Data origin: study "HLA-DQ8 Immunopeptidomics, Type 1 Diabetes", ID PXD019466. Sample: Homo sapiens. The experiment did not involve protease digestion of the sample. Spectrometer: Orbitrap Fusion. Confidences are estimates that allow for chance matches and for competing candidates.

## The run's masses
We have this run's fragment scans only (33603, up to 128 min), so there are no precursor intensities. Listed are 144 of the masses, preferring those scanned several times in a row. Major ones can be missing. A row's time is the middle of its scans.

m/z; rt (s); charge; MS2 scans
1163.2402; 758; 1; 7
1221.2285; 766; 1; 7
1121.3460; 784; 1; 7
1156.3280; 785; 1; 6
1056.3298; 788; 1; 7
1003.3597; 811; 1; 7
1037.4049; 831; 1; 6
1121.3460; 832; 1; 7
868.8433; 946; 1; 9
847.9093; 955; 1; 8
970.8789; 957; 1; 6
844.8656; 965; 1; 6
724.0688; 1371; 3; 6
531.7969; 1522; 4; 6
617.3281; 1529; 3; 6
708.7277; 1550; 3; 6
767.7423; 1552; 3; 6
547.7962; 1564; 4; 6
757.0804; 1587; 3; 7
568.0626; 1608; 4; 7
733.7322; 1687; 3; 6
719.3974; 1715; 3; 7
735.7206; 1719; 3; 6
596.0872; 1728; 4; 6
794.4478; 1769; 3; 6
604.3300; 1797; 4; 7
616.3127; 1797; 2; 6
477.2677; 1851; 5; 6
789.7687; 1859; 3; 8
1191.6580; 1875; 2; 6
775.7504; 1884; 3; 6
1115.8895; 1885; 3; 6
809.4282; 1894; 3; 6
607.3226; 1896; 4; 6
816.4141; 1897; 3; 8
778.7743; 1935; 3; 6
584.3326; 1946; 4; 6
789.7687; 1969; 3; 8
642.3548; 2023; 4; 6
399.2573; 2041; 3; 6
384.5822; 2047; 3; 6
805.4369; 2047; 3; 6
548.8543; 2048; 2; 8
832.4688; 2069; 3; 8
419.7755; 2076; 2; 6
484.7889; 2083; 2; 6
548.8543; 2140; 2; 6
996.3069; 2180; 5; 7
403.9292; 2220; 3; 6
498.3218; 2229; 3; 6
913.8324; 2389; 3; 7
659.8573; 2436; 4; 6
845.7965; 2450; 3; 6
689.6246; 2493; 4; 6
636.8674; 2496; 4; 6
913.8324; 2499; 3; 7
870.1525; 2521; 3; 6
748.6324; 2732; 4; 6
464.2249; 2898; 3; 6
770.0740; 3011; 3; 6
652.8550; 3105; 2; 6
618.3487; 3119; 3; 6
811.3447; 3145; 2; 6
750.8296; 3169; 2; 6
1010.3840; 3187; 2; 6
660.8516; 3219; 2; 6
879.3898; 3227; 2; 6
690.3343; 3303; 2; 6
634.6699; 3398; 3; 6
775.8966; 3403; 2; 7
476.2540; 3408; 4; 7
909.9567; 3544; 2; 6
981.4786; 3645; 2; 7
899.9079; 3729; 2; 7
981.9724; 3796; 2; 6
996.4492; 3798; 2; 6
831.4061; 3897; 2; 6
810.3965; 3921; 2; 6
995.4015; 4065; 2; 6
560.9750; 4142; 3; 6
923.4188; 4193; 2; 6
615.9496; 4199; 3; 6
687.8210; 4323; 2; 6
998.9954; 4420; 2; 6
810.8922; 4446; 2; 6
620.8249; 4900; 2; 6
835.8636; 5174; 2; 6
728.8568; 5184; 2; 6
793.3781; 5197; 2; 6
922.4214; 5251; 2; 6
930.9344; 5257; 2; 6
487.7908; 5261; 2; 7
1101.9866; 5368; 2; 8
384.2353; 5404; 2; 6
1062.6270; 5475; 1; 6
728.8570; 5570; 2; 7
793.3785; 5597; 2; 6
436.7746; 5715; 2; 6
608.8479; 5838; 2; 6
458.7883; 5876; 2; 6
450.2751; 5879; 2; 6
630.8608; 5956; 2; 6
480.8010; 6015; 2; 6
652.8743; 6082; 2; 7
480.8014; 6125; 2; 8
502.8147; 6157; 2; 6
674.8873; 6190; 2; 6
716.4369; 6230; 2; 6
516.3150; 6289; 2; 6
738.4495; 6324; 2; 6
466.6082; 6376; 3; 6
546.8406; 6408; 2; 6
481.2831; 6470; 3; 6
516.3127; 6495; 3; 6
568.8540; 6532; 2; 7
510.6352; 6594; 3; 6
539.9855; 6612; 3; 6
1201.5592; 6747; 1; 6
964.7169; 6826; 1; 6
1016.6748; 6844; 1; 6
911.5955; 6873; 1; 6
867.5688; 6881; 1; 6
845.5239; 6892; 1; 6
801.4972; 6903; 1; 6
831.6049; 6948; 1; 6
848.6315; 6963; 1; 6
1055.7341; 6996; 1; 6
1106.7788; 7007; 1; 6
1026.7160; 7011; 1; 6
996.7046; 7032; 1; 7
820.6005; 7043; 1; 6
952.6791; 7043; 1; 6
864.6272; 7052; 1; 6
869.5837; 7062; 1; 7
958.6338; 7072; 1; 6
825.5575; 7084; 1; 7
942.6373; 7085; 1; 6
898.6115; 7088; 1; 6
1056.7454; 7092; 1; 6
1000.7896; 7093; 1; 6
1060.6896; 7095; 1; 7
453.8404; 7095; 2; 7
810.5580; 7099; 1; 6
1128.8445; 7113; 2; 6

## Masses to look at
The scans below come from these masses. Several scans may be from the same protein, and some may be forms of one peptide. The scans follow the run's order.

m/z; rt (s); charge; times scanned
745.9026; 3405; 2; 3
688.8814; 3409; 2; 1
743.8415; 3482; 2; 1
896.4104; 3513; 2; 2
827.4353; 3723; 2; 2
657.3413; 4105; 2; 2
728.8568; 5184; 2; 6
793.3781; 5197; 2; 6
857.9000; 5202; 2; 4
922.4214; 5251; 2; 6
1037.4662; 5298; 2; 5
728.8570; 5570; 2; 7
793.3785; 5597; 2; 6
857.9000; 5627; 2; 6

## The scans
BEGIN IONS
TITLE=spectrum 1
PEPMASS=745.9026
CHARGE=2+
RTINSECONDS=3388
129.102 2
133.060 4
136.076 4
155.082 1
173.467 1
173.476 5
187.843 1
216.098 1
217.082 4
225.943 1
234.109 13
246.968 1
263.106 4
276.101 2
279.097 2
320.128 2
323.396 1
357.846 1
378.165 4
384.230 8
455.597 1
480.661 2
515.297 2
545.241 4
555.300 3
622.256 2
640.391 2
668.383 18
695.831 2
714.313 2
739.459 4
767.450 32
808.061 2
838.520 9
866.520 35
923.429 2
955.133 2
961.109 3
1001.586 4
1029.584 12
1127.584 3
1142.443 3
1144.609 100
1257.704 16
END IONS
Assignment: RGAQAAIVVYDITN 99%
From: Ras-related protein Rab-5C (RAB5C, P51148) (or a close relative)
Assigned peaks: 1144.61 -> b11; 866.52 -> b9; 767.45 -> b8; 668.38 -> b7; 1257.70 -> b12; 234.11 -> y2; 1029.58 -> b10; 838.52 -> a9; 384.23 -> b8^2; 378.17 -> internal-VYD; 133.06 -> y1; 739.46 -> a8; 217.08 -> y2-NH3; 136.08 -> immonium Y; 1001.59 -> a10; 1127.58 -> b11-NH3; 555.30 -> b6; 640.39 -> a7; 515.30 -> b10^2; 279.10 -> internal-YD; 216.10 -> y2-H2O

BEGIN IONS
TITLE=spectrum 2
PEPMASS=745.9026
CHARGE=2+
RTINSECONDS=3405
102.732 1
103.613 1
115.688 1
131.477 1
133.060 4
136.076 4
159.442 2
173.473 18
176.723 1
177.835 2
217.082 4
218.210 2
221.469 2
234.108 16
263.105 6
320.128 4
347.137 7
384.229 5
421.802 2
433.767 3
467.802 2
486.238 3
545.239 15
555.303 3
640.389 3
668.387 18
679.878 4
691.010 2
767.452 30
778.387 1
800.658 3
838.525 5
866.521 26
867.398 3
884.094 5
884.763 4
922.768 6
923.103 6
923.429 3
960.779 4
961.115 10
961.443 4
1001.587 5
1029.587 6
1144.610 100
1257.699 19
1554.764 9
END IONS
The same precursor as scan 1 and at about the same time. Shared peaks include that scan's b8, b8^2, b9, b10, b11, b12, y1 and y2.
Assignment: RGAQAAIVVYDITN 99%
From: Ras-related protein Rab-5C (RAB5C, P51148) (or a close relative)
Assigned peaks: 1144.61 -> b11; 767.45 -> b8; 866.52 -> b9; 1257.70 -> b12; 668.39 -> b7; 234.11 -> y2; 1029.59 -> b10; 838.53 -> a9; 384.23 -> b8^2; 1001.59 -> a10; 217.08 -> y2-NH3; 679.88 -> b13^2; 136.08 -> immonium Y; 133.06 -> y1; 555.30 -> b6; 433.77 -> b9^2; 640.39 -> a7

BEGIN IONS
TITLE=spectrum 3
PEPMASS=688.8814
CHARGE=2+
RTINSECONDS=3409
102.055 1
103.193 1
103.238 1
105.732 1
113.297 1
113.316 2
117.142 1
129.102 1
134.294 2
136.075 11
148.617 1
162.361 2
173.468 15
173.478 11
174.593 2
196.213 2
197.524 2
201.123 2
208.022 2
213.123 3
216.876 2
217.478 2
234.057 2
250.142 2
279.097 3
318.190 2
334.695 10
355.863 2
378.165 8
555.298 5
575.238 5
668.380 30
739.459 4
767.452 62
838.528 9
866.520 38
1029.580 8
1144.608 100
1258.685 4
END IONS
Relative to scan 1, the neutral mass is about 114.04 Da lighter. The peaks in common include that scan's b6, b7, b8, b9, b10 and b11.
Assignment: RGAQAAIVVYDIT 99%
From: Ras-related protein Rab-5C (RAB5C, P51148) (or a close relative)
Assigned peaks: 1144.61 -> b11; 767.45 -> b8; 866.52 -> b9; 668.38 -> b7; 136.08 -> immonium Y; 334.70 -> b7^2; 838.53 -> a9; 1029.58 -> b10; 378.17 -> internal-VYD; 555.30 -> b6; 739.46 -> a8; 279.10 -> internal-YD; 102.06 -> y1-H2O

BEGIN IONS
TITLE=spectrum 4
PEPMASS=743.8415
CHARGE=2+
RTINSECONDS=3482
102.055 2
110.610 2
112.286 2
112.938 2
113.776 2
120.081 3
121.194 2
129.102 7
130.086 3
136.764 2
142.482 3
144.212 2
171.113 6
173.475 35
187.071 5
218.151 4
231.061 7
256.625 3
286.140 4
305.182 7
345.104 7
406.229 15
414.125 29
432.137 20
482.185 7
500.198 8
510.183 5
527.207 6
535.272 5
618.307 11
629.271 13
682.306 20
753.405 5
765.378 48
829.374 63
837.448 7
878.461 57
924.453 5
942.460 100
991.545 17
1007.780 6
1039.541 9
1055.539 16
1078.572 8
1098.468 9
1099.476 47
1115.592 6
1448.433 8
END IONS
Assignment: DDNSLLFM[Oxidation]ETSAK 99%
From: Ras-related protein Rab-5C (RAB5C, P51148) (or a close relative)
Assigned peaks: 942.46 -> y8; 829.37 -> y7; 878.46 -> y8-CH4SO; 765.38 -> y7-CH4SO; 414.13 -> b4-H2O; 432.14 -> b4; 682.31 -> y6; 991.55 -> y9-CH4SO; 1055.54 -> y9; 406.23 -> y4; 618.31 -> y6-CH4SO; 1078.57 -> y10-CH4SO; 345.10 -> b3; 231.06 -> b2; 129.10 -> y1-H2O; 305.18 -> y3; 527.21 -> b5-H2O; 924.45 -> y8-H2O; 535.27 -> y5; 218.15 -> y2; 120.08 -> immonium F; 130.09 -> y1-NH3; 102.06 -> immonium E

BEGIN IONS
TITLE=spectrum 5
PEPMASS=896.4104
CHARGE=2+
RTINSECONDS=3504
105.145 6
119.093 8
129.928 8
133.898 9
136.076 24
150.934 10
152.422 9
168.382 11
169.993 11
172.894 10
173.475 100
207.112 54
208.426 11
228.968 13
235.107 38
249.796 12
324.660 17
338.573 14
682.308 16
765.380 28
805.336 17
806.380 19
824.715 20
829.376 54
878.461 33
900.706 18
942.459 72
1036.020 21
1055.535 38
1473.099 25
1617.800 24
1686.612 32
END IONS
Against scan 4, the neutral mass is about 305.14 Da heavier. Shared peaks include that scan's y6, y7, y8 and y9.
Assignment: AYADDNSLLFM[Oxidation]ETSAK 90%
From: Ras-related protein Rab-5C (RAB5C, P51148) (or a close relative)
Assigned peaks: 942.46 -> y8; 829.38 -> y7; 207.11 -> a2; 235.11 -> b2; 1055.54 -> y9; 878.46 -> y8-CH4SO; 765.38 -> y7-CH4SO; 136.08 -> immonium Y; 682.31 -> y6

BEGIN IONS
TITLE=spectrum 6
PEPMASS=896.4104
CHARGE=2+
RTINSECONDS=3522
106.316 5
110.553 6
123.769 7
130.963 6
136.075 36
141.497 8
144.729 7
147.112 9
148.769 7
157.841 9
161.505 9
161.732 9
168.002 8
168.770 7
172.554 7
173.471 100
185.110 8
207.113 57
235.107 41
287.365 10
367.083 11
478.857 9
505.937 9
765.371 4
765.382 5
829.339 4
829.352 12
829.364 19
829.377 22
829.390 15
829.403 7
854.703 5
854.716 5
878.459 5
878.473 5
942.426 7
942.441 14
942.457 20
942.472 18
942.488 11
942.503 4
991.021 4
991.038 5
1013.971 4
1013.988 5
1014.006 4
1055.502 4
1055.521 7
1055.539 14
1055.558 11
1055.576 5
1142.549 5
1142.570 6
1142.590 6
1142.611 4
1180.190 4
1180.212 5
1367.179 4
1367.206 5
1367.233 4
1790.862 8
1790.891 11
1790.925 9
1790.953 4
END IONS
Same precursor as scan 5 and at about the same time. Recurring here: scan 5's b2, y7, y8 and y9.
Assignment: AYADDNSLLFM[Oxidation]ETSAK 90%
From: Ras-related protein Rab-5C (RAB5C, P51148) (or a close relative)
Assigned peaks: 207.11 -> a2; 235.11 -> b2; 136.08 -> immonium Y; 829.38 -> y7; 942.46 -> y8; 1055.54 -> y9; 147.11 -> y1; 1142.57 -> y10; 878.46 -> y8-CH4SO; 765.37 -> y7-CH4SO

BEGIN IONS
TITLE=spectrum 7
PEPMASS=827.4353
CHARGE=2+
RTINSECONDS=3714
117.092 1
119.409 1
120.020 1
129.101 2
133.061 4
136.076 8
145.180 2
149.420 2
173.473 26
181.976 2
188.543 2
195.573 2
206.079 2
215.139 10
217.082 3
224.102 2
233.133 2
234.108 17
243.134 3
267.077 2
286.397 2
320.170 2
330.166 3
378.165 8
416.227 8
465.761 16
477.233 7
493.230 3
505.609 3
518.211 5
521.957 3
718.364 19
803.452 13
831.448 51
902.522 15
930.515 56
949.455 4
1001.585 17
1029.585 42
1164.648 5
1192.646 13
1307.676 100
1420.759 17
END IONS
Relative to scan 1, this peptide measures about 163.07 Da heavier. The peaks in common include scan 1's y1 and y2. Shifted by that mass, divided by the ion's charge: that scan's b6 to 718.36 (b7 here), b7 to 831.45 (b8 here), b8 to 930.52 (b9 here), b8^2 to 465.76 (b9^2 here), b9 to 1029.59 (b10 here).
Assignment: YRGAQAAIVVYDITN 99%
From: Ras-related protein Rab-5C (RAB5C, P51148) (or a close relative)
Assigned peaks: 1307.68 -> b12; 930.52 -> b9; 831.45 -> b8; 1029.59 -> b10; 718.36 -> b7; 1001.59 -> a10; 234.11 -> y2; 1420.76 -> b13; 465.76 -> b9^2; 902.52 -> a9; 1192.65 -> b11; 803.45 -> a8; 215.14 -> internal-IT; 416.23 -> b8^2; 136.08 -> immonium Y; 378.17 -> internal-VYD; 477.23 -> internal-VVYD; 1164.65 -> a11; 133.06 -> y1; 493.23 -> internal-YDIT; 217.08 -> y2-NH3; 330.17 -> y3-NH3; 320.17 -> b2

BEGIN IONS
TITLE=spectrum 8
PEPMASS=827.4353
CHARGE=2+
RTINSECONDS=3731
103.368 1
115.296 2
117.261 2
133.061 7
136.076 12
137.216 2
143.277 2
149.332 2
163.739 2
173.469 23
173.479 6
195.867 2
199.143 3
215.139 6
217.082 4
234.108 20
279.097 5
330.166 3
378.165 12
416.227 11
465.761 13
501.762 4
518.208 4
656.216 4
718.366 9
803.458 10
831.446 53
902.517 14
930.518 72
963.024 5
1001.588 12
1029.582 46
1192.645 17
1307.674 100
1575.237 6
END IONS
Same precursor as scan 7 and at about the same time. Shared peaks include scan 7's b8^2, b9, b9^2, b10, b11, b12, y1 and y2.
Assignment: YRGAQAAIVVYDITN 99%
From: Ras-related protein Rab-5C (RAB5C, P51148) (or a close relative)
Assigned peaks: 1307.67 -> b12; 930.52 -> b9; 831.45 -> b8; 1029.58 -> b10; 234.11 -> y2; 1192.65 -> b11; 902.52 -> a9; 465.76 -> b9^2; 1001.59 -> a10; 136.08 -> immonium Y; 378.17 -> internal-VYD; 416.23 -> b8^2; 718.37 -> b7; 133.06 -> y1; 215.14 -> internal-IT; 279.10 -> internal-YD; 217.08 -> y2-NH3; 330.17 -> y3-NH3; 199.14 -> internal-VV

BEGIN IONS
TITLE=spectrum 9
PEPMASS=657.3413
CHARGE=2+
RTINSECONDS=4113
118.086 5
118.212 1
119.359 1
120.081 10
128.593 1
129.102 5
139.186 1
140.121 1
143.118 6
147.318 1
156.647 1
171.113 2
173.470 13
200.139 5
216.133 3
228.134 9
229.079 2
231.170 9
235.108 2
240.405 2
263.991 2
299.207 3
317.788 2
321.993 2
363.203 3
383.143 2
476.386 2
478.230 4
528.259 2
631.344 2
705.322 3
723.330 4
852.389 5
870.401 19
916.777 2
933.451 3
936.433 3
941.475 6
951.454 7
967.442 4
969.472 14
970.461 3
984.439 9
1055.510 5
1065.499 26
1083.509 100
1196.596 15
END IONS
Assignment: SKFDTGSFVGGIV 99%
From: Porimin (TMEM123, Q8N131)
Assigned peaks: 1083.51 -> b11; 1065.50 -> b11-H2O; 870.40 -> b8; 1196.60 -> b12; 969.47 -> b9; 120.08 -> immonium F; 231.17 -> y2; 228.13 -> internal-GGI; 951.45 -> b9-H2O; 143.12 -> internal-GI-CO; 941.48 -> a9; 118.09 -> y1; 1055.51 -> a11; 852.39 -> b8-H2O; 723.33 -> b7; 478.23 -> b4; 705.32 -> b7-H2O; 216.13 -> b2; 363.20 -> b3; 171.11 -> internal-GI; 235.11 -> internal-SF

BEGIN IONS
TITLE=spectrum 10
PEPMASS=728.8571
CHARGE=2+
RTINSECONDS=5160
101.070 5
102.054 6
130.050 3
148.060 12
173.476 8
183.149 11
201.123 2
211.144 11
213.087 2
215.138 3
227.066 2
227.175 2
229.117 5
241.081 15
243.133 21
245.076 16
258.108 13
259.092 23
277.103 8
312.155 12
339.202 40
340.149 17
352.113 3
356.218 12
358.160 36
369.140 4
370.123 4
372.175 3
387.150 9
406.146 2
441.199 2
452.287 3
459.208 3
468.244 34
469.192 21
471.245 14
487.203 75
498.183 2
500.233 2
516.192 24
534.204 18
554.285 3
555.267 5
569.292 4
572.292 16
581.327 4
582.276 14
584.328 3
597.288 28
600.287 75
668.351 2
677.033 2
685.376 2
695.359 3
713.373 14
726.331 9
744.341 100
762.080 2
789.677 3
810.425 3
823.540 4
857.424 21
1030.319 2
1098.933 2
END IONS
Assignment: EDIEIIPIQEEE 99%
From: B-lymphocyte antigen CD20 (MS4A1, P11836)
Assigned peaks: 744.34 -> y6; 600.29 -> b5; 487.20 -> b4; 339.20 -> internal-PIQ; 358.16 -> b3; 468.24 -> internal-PIQE; 597.29 -> internal-PIQEE; 516.19 -> y4-H2O; 259.09 -> y2-H2O; 469.19 -> b4-H2O; 857.42 -> y7; 243.13 -> internal-IE; 534.20 -> y4; 340.15 -> b3-H2O; 245.08 -> b2; 572.29 -> a5; 582.28 -> b5-H2O; 471.25 -> internal-DIEI; 713.37 -> b6; 258.11 -> internal-QE; 148.06 -> y1; 356.22 -> internal-IEI; 183.15 -> internal-IP-CO; 211.14 -> internal-IP; 387.15 -> internal-QEE; 726.33 -> y6-H2O; 277.10 -> y2; 102.05 -> a1; 101.07 -> immonium Q; 229.12 -> internal-DI; 369.14 -> internal-QEE-H2O; 810.43 -> b7; 459.21 -> a4; 695.36 -> b6-H2O; 452.29 -> internal-IPIQ; 215.14 -> internal-IE-CO; 130.05 -> y1-H2O; 500.23 -> internal-IQEE; 406.15 -> y3; 227.18 -> internal-II; 201.12 -> internal-DI-CO; 227.07 -> b2-H2O; 685.38 -> a6

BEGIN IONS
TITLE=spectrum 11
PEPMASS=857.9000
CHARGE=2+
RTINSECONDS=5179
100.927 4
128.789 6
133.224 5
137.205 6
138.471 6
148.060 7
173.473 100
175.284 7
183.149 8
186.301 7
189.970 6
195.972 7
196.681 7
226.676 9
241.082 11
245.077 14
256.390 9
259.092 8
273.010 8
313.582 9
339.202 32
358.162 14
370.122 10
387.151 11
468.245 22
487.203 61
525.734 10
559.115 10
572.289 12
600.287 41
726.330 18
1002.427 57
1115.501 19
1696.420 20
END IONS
Compared with scan 10, the neutral mass is about 258.09 Da heavier. The peaks in common include scan 10's b2, b3, b4, b5 and y1. Moved by the same mass: scan 10's y6 to 1002.43 (y8 here), y7 to 1115.50 (y9 here).
Assignment: EDIEIIPIQEEEEE 90%
From: B-lymphocyte antigen CD20 (MS4A1, P11836)
Assigned peaks: 487.20 -> b4; 1002.43 -> y8; 600.29 -> b5; 339.20 -> internal-PIQ; 468.25 -> internal-PIQE; 1115.50 -> y9; 726.33 -> internal-PIQEEE; 358.16 -> b3; 245.08 -> b2; 572.29 -> a5; 387.15 -> internal-QEE; 259.09 -> y2-H2O; 148.06 -> y1

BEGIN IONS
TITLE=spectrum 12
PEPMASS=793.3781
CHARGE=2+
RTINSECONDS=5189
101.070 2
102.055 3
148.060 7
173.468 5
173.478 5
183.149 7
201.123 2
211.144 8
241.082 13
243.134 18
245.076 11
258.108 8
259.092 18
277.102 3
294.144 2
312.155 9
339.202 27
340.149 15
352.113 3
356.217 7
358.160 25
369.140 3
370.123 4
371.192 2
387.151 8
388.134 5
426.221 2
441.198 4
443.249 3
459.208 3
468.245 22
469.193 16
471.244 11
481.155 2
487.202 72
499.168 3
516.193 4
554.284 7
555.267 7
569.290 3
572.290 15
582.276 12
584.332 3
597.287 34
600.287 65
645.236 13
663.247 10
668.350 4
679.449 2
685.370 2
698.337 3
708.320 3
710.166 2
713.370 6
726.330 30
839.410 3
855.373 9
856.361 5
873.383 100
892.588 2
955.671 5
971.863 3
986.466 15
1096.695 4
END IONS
Relative to scan 10, this peptide measures about 129.04 Da heavier. Recurring here: scan 10's b2, b3, b4, b5, b6, y1 and y2. Moved by the same mass: that scan's y4 to 663.25 (y5 here), y6 to 873.38 (y7 here), y7 to 986.47 (y8 here).
Assignment: EDIEIIPIQEEEE 99%
From: B-lymphocyte antigen CD20 (MS4A1, P11836)
Assigned peaks: 873.38 -> y7; 487.20 -> b4; 600.29 -> b5; 597.29 -> internal-PIQEE; 726.33 -> internal-PIQEEE; 339.20 -> internal-PIQ; 358.16 -> b3; 468.25 -> internal-PIQE; 243.13 -> internal-IE; 259.09 -> y2-H2O; 469.19 -> b4-H2O; 572.29 -> a5; 986.47 -> y8; 340.15 -> b3-H2O; 645.24 -> y5-H2O; 582.28 -> b5-H2O; 245.08 -> b2; 471.24 -> internal-DIEI; 663.25 -> y5; 855.37 -> y7-H2O; 387.15 -> internal-QEE; 211.14 -> internal-IP; 258.11 -> internal-QE; 356.22 -> internal-IEI; 148.06 -> y1; 183.15 -> internal-IP-CO; 713.37 -> b6; 388.13 -> y3-H2O; 856.36 -> y7-NH3; 516.19 -> internal-QEEE; 277.10 -> y2; 102.06 -> a1; 459.21 -> a4; 369.14 -> internal-QEE-H2O; 101.07 -> immonium Q; 371.19 -> internal-IQE

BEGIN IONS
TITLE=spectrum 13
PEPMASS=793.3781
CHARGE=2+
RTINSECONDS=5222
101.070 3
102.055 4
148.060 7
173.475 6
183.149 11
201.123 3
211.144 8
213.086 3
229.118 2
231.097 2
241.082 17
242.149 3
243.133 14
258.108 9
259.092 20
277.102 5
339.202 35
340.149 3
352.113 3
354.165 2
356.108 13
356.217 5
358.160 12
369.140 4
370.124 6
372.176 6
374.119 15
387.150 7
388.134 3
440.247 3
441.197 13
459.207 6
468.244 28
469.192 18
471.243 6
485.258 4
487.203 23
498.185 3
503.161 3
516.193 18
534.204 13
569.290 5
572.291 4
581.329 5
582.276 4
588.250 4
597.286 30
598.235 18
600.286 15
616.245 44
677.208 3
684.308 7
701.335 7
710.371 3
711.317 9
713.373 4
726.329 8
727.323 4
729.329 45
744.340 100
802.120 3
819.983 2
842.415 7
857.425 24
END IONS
Compared with scan 10, the neutral mass is about 129.04 Da heavier. Shared peaks include that scan's y1, y2, y4, y6 and y7. Moved by the same mass: scan 10's b2 to 374.12 (b3 here), b3 to 487.20 (b4 here), b4 to 616.25 (b5 here), b5 to 729.33 (b6 here), b6 to 842.42 (b7 here).
Assignment: EEDIEIIPIQEEE 99%
From: B-lymphocyte antigen CD20 (MS4A1, P11836)
Assigned peaks: 744.34 -> y6; 729.33 -> b6; 616.25 -> b5; 339.20 -> internal-PIQ; 597.29 -> internal-PIQEE; 468.24 -> internal-PIQE; 857.43 -> y7; 487.20 -> b4; 259.09 -> b2; 516.19 -> y4-H2O; 469.19 -> b4-H2O; 598.24 -> b5-H2O; 241.08 -> b2-H2O; 374.12 -> b3; 243.13 -> internal-IE; 534.20 -> y4; 356.11 -> b3-H2O; 358.16 -> internal-EDI; 183.15 -> internal-IP-CO; 711.32 -> b6-H2O; 258.11 -> internal-QE; 211.14 -> internal-IP; 726.33 -> y6-H2O; 148.06 -> y1; 842.42 -> b7; 387.15 -> internal-QEE; 701.34 -> a6; 471.24 -> internal-DIEI; 459.21 -> a4; 356.22 -> internal-IEI; 277.10 -> y2; 369.14 -> internal-QEE-H2O; 588.25 -> a5; 102.06 -> a1; 101.07 -> immonium Q; 388.13 -> y3-H2O; 201.12 -> internal-DI-CO; 340.15 -> internal-EDI-H2O; 242.15 -> internal-IQ; 231.10 -> a2; 229.12 -> internal-DI

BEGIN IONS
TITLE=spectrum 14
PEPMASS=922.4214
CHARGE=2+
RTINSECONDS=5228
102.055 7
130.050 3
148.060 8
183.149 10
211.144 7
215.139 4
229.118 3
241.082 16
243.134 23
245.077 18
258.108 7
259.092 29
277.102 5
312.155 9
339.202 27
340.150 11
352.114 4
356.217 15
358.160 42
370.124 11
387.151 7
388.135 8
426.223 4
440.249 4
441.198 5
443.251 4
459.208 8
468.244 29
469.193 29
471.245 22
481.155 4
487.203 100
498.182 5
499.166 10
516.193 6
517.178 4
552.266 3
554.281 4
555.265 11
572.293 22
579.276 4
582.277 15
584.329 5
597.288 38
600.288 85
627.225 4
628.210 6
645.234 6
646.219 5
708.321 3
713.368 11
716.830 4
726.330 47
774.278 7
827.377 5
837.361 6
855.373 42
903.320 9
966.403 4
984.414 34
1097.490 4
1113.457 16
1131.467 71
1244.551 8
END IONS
Against scan 11, the neutral mass is about 129.04 Da heavier. Shared peaks include scan 11's b2, b3, b4, b5 and y1. Moved by the same mass: scan 11's y8 to 1131.47 (y9 here), y9 to 1244.55 (y10 here).
Assignment: EDIEIIPIQEEEEEE 99%
From: B-lymphocyte antigen CD20 (MS4A1, P11836)
Assigned peaks: 487.20 -> b4; 600.29 -> b5; 1131.47 -> y9; 726.33 -> internal-PIQEEE; 358.16 -> b3; 597.29 -> internal-PIQEE; 469.19 -> b4-H2O; 468.24 -> internal-PIQE; 259.09 -> y2-H2O; 339.20 -> internal-PIQ; 243.13 -> internal-IE; 572.29 -> a5; 471.25 -> internal-DIEI; 245.08 -> b2; 1113.46 -> y9-H2O; 356.22 -> internal-IEI; 582.28 -> b5-H2O; 713.37 -> b6; 340.15 -> b3-H2O; 183.15 -> internal-IP-CO; 903.32 -> y7-H2O; 388.14 -> y3-H2O; 459.21 -> a4; 1244.55 -> y10; 148.06 -> y1; 211.14 -> internal-IP; 387.15 -> internal-QEE; 258.11 -> internal-QE; 102.06 -> a1; 516.19 -> internal-QEEE; 646.22 -> y5-H2O; 277.10 -> y2; 215.14 -> internal-IE-CO; 517.18 -> y4-H2O; 229.12 -> internal-DI; 130.05 -> y1-H2O

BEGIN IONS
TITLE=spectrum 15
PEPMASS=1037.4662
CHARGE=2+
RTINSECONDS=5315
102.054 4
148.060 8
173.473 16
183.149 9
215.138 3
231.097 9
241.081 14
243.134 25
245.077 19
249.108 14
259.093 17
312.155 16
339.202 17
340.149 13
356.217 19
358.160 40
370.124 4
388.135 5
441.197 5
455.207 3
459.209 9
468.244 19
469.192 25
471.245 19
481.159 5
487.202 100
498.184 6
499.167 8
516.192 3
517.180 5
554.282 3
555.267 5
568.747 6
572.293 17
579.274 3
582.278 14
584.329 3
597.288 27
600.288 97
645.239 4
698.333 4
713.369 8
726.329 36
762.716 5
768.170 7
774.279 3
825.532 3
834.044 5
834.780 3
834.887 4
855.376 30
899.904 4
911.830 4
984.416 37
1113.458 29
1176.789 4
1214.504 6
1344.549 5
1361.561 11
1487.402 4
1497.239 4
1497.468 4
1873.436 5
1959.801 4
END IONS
Against scan 14, this peptide measures about 230.09 Da heavier. The peaks in common include that scan's b2, b3, b4, b5, b6 and y1. Moved by the same mass: scan 14's y9 to 1361.56 (y11 here).
Assignment: EDIEIIPIQEEEEEETE 90%
From: B-lymphocyte antigen CD20 (MS4A1, P11836)
Assigned peaks: 487.20 -> b4; 600.29 -> b5; 358.16 -> b3; 726.33 -> internal-PIQEEE; 597.29 -> internal-PIQEE; 243.13 -> internal-IE; 469.19 -> b4-H2O; 245.08 -> b2; 468.24 -> internal-PIQE; 471.25 -> internal-DIEI; 356.22 -> internal-IEI; 572.29 -> a5; 259.09 -> internal-EE; 339.20 -> internal-PIQ; 582.28 -> b5-H2O; 249.11 -> y2; 241.08 -> internal-EE-H2O; 340.15 -> b3-H2O; 1361.56 -> y11; 459.21 -> a4; 231.10 -> y2-H2O; 713.37 -> b6; 148.06 -> y1; 388.14 -> internal-EEE; 517.18 -> internal-EEEE; 370.12 -> internal-EEE-H2O; 102.05 -> a1; 215.14 -> internal-IE-CO; 516.19 -> internal-QEEE

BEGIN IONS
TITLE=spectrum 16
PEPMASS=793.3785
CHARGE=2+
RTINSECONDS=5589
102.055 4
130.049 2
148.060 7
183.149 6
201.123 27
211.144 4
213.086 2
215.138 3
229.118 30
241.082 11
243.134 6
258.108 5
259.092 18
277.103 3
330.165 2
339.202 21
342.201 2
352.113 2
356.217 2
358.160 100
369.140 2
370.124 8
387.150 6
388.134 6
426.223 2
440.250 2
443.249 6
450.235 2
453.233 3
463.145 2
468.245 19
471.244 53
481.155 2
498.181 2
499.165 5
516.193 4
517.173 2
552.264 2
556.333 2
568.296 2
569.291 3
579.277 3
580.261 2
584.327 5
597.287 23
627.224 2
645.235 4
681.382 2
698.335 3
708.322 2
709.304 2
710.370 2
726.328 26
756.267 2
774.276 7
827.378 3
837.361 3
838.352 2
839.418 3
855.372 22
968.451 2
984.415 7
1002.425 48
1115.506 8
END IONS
Compared with scan 11, the neutral mass is about 129.04 Da lighter. Shared peaks include scan 11's y1, y8 and y9. Shifted by that mass: that scan's b3 to 229.12 (b2 here), b4 to 358.16 (b3 here), b5 to 471.24 (b4 here).
Assignment: DIEIIPIQEEEEE 99%
From: B-lymphocyte antigen CD20 (MS4A1, P11836)
Assigned peaks: 358.16 -> b3; 471.24 -> b4; 1002.43 -> y8; 229.12 -> b2; 201.12 -> a2; 726.33 -> internal-PIQEEE; 597.29 -> internal-PIQEE; 339.20 -> internal-PIQ; 468.25 -> internal-PIQE; 259.09 -> y2-H2O; 1115.51 -> y9; 148.06 -> y1; 774.28 -> y6-H2O; 984.42 -> y8-H2O; 443.25 -> a4; 243.13 -> internal-IE; 183.15 -> internal-IP-CO; 387.15 -> internal-QEE; 388.13 -> y3-H2O; 584.33 -> b5; 258.11 -> internal-QE; 211.14 -> internal-IP; 102.06 -> immonium E; 516.19 -> internal-QEEE; 453.23 -> b4-H2O; 277.10 -> y2; 215.14 -> internal-IE-CO; 681.38 -> b6; 356.22 -> internal-IEI; 130.05 -> y1-H2O; 556.33 -> a5; 330.17 -> a3; 517.17 -> y4-H2O; 369.14 -> internal-QEE-H2O

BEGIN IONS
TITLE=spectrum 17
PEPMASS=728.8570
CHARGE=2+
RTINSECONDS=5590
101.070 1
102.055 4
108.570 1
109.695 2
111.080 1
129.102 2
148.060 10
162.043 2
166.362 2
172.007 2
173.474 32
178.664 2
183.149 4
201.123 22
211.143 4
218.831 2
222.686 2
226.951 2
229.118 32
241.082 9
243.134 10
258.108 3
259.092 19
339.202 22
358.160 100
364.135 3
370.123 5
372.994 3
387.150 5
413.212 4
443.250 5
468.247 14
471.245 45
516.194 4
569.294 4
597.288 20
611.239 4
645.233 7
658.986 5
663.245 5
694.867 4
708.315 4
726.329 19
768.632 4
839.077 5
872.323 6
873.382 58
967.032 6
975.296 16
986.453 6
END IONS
Compared with scan 12, this peptide measures about 129.04 Da lighter. The peaks in common include that scan's y1, y5 and y7. Moved by the same mass: that scan's b3 to 229.12 (b2 here), b4 to 358.16 (b3 here), b5 to 471.25 (b4 here).
Assignment: DIEIIPIQEEEE 99%
From: B-lymphocyte antigen CD20 (MS4A1, P11836)
Assigned peaks: 358.16 -> b3; 873.38 -> y7; 471.25 -> b4; 229.12 -> b2; 339.20 -> internal-PIQ; 201.12 -> a2; 597.29 -> internal-PIQEE; 259.09 -> y2-H2O; 726.33 -> internal-PIQEEE; 468.25 -> internal-PIQE; 148.06 -> y1; 243.13 -> internal-IE; 645.23 -> y5-H2O; 443.25 -> a4; 663.25 -> y5; 387.15 -> internal-QEE; 102.06 -> immonium E; 516.19 -> internal-QEEE; 211.14 -> internal-IP; 183.15 -> internal-IP-CO; 258.11 -> internal-QE; 101.07 -> immonium Q

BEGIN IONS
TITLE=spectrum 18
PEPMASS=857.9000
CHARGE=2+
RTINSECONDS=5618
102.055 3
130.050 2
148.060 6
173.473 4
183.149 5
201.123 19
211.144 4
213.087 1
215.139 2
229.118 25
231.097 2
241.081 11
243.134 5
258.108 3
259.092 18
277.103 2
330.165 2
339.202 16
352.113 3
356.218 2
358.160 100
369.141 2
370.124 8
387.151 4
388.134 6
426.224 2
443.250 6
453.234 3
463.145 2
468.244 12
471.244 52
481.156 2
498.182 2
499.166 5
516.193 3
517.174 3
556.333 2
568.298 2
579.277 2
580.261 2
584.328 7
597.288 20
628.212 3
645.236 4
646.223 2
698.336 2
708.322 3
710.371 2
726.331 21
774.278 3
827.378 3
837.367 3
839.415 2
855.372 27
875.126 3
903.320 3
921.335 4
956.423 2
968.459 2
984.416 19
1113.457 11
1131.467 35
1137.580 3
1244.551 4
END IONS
Relative to scan 14, the neutral mass is about 129.04 Da lighter. Shared peaks include that scan's y1, y2, y9 and y10. Shifted by that mass: scan 14's b3 to 229.12 (b2 here), b4 to 358.16 (b3 here), b5 to 471.24 (b4 here), b6 to 584.33 (b5 here).
Assignment: DIEIIPIQEEEEEE 99%
From: B-lymphocyte antigen CD20 (MS4A1, P11836)
Assigned peaks: 358.16 -> b3; 471.24 -> b4; 1131.47 -> y9; 229.12 -> b2; 726.33 -> internal-PIQEEE; 597.29 -> internal-PIQEE; 201.12 -> a2; 259.09 -> y2-H2O; 339.20 -> internal-PIQ; 468.24 -> internal-PIQE; 1113.46 -> y9-H2O; 584.33 -> b5; 443.25 -> a4; 148.06 -> y1; 388.13 -> y3-H2O; 243.13 -> internal-IE; 183.15 -> internal-IP-CO; 1244.55 -> y10; 921.34 -> y7; 387.15 -> internal-QEE; 211.14 -> internal-IP; 517.17 -> y4-H2O; 903.32 -> y7-H2O; 102.06 -> immonium E; 516.19 -> internal-QEEE; 258.11 -> internal-QE; 453.23 -> b4-H2O; 277.10 -> y2; 215.14 -> internal-IE-CO; 330.17 -> a3; 646.22 -> y5-H2O; 130.05 -> y1-H2O; 369.14 -> internal-QEE-H2O; 356.22 -> internal-IEI; 556.33 -> a5

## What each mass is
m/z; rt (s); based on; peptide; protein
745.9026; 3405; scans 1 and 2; RGAQAAIVVYDITN; RAB5C (or a close relative)
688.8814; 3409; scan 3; RGAQAAIVVYDIT; RAB5C (or a close relative)
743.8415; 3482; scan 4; DDNSLLFM[Oxidation]ETSAK; RAB5C (or a close relative)
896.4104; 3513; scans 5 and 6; AYADDNSLLFM[Oxidation]ETSAK; RAB5C (or a close relative)
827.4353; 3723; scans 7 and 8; YRGAQAAIVVYDITN; RAB5C (or a close relative)
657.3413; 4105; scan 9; SKFDTGSFVGGIV; TMEM123
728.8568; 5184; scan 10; EDIEIIPIQEEE; MS4A1
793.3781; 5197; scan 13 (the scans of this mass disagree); EEDIEIIPIQEEE; MS4A1
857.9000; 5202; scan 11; EDIEIIPIQEEEEE; MS4A1
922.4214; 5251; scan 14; EDIEIIPIQEEEEEE; MS4A1
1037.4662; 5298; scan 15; EDIEIIPIQEEEEEETE; MS4A1
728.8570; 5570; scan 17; DIEIIPIQEEEE; MS4A1
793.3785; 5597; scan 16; DIEIIPIQEEEEE; MS4A1
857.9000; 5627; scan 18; DIEIIPIQEEEEEE; MS4A1

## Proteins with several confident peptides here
- Scans 1, 2, 3, 4, 5, 6, 7 and 8: 5 peptides of Ras-related protein Rab-5C (RAB5C, P51148). These scans cover residues 91-105 and 151-166 of its 216 residues. Each could also come from a close relative.
- Scans 10, 11, 12, 13, 14, 15, 16, 17 and 18: 9 peptides of B-lymphocyte antigen CD20 (MS4A1, P11836). These scans cover residues 259-276 of its 297 residues.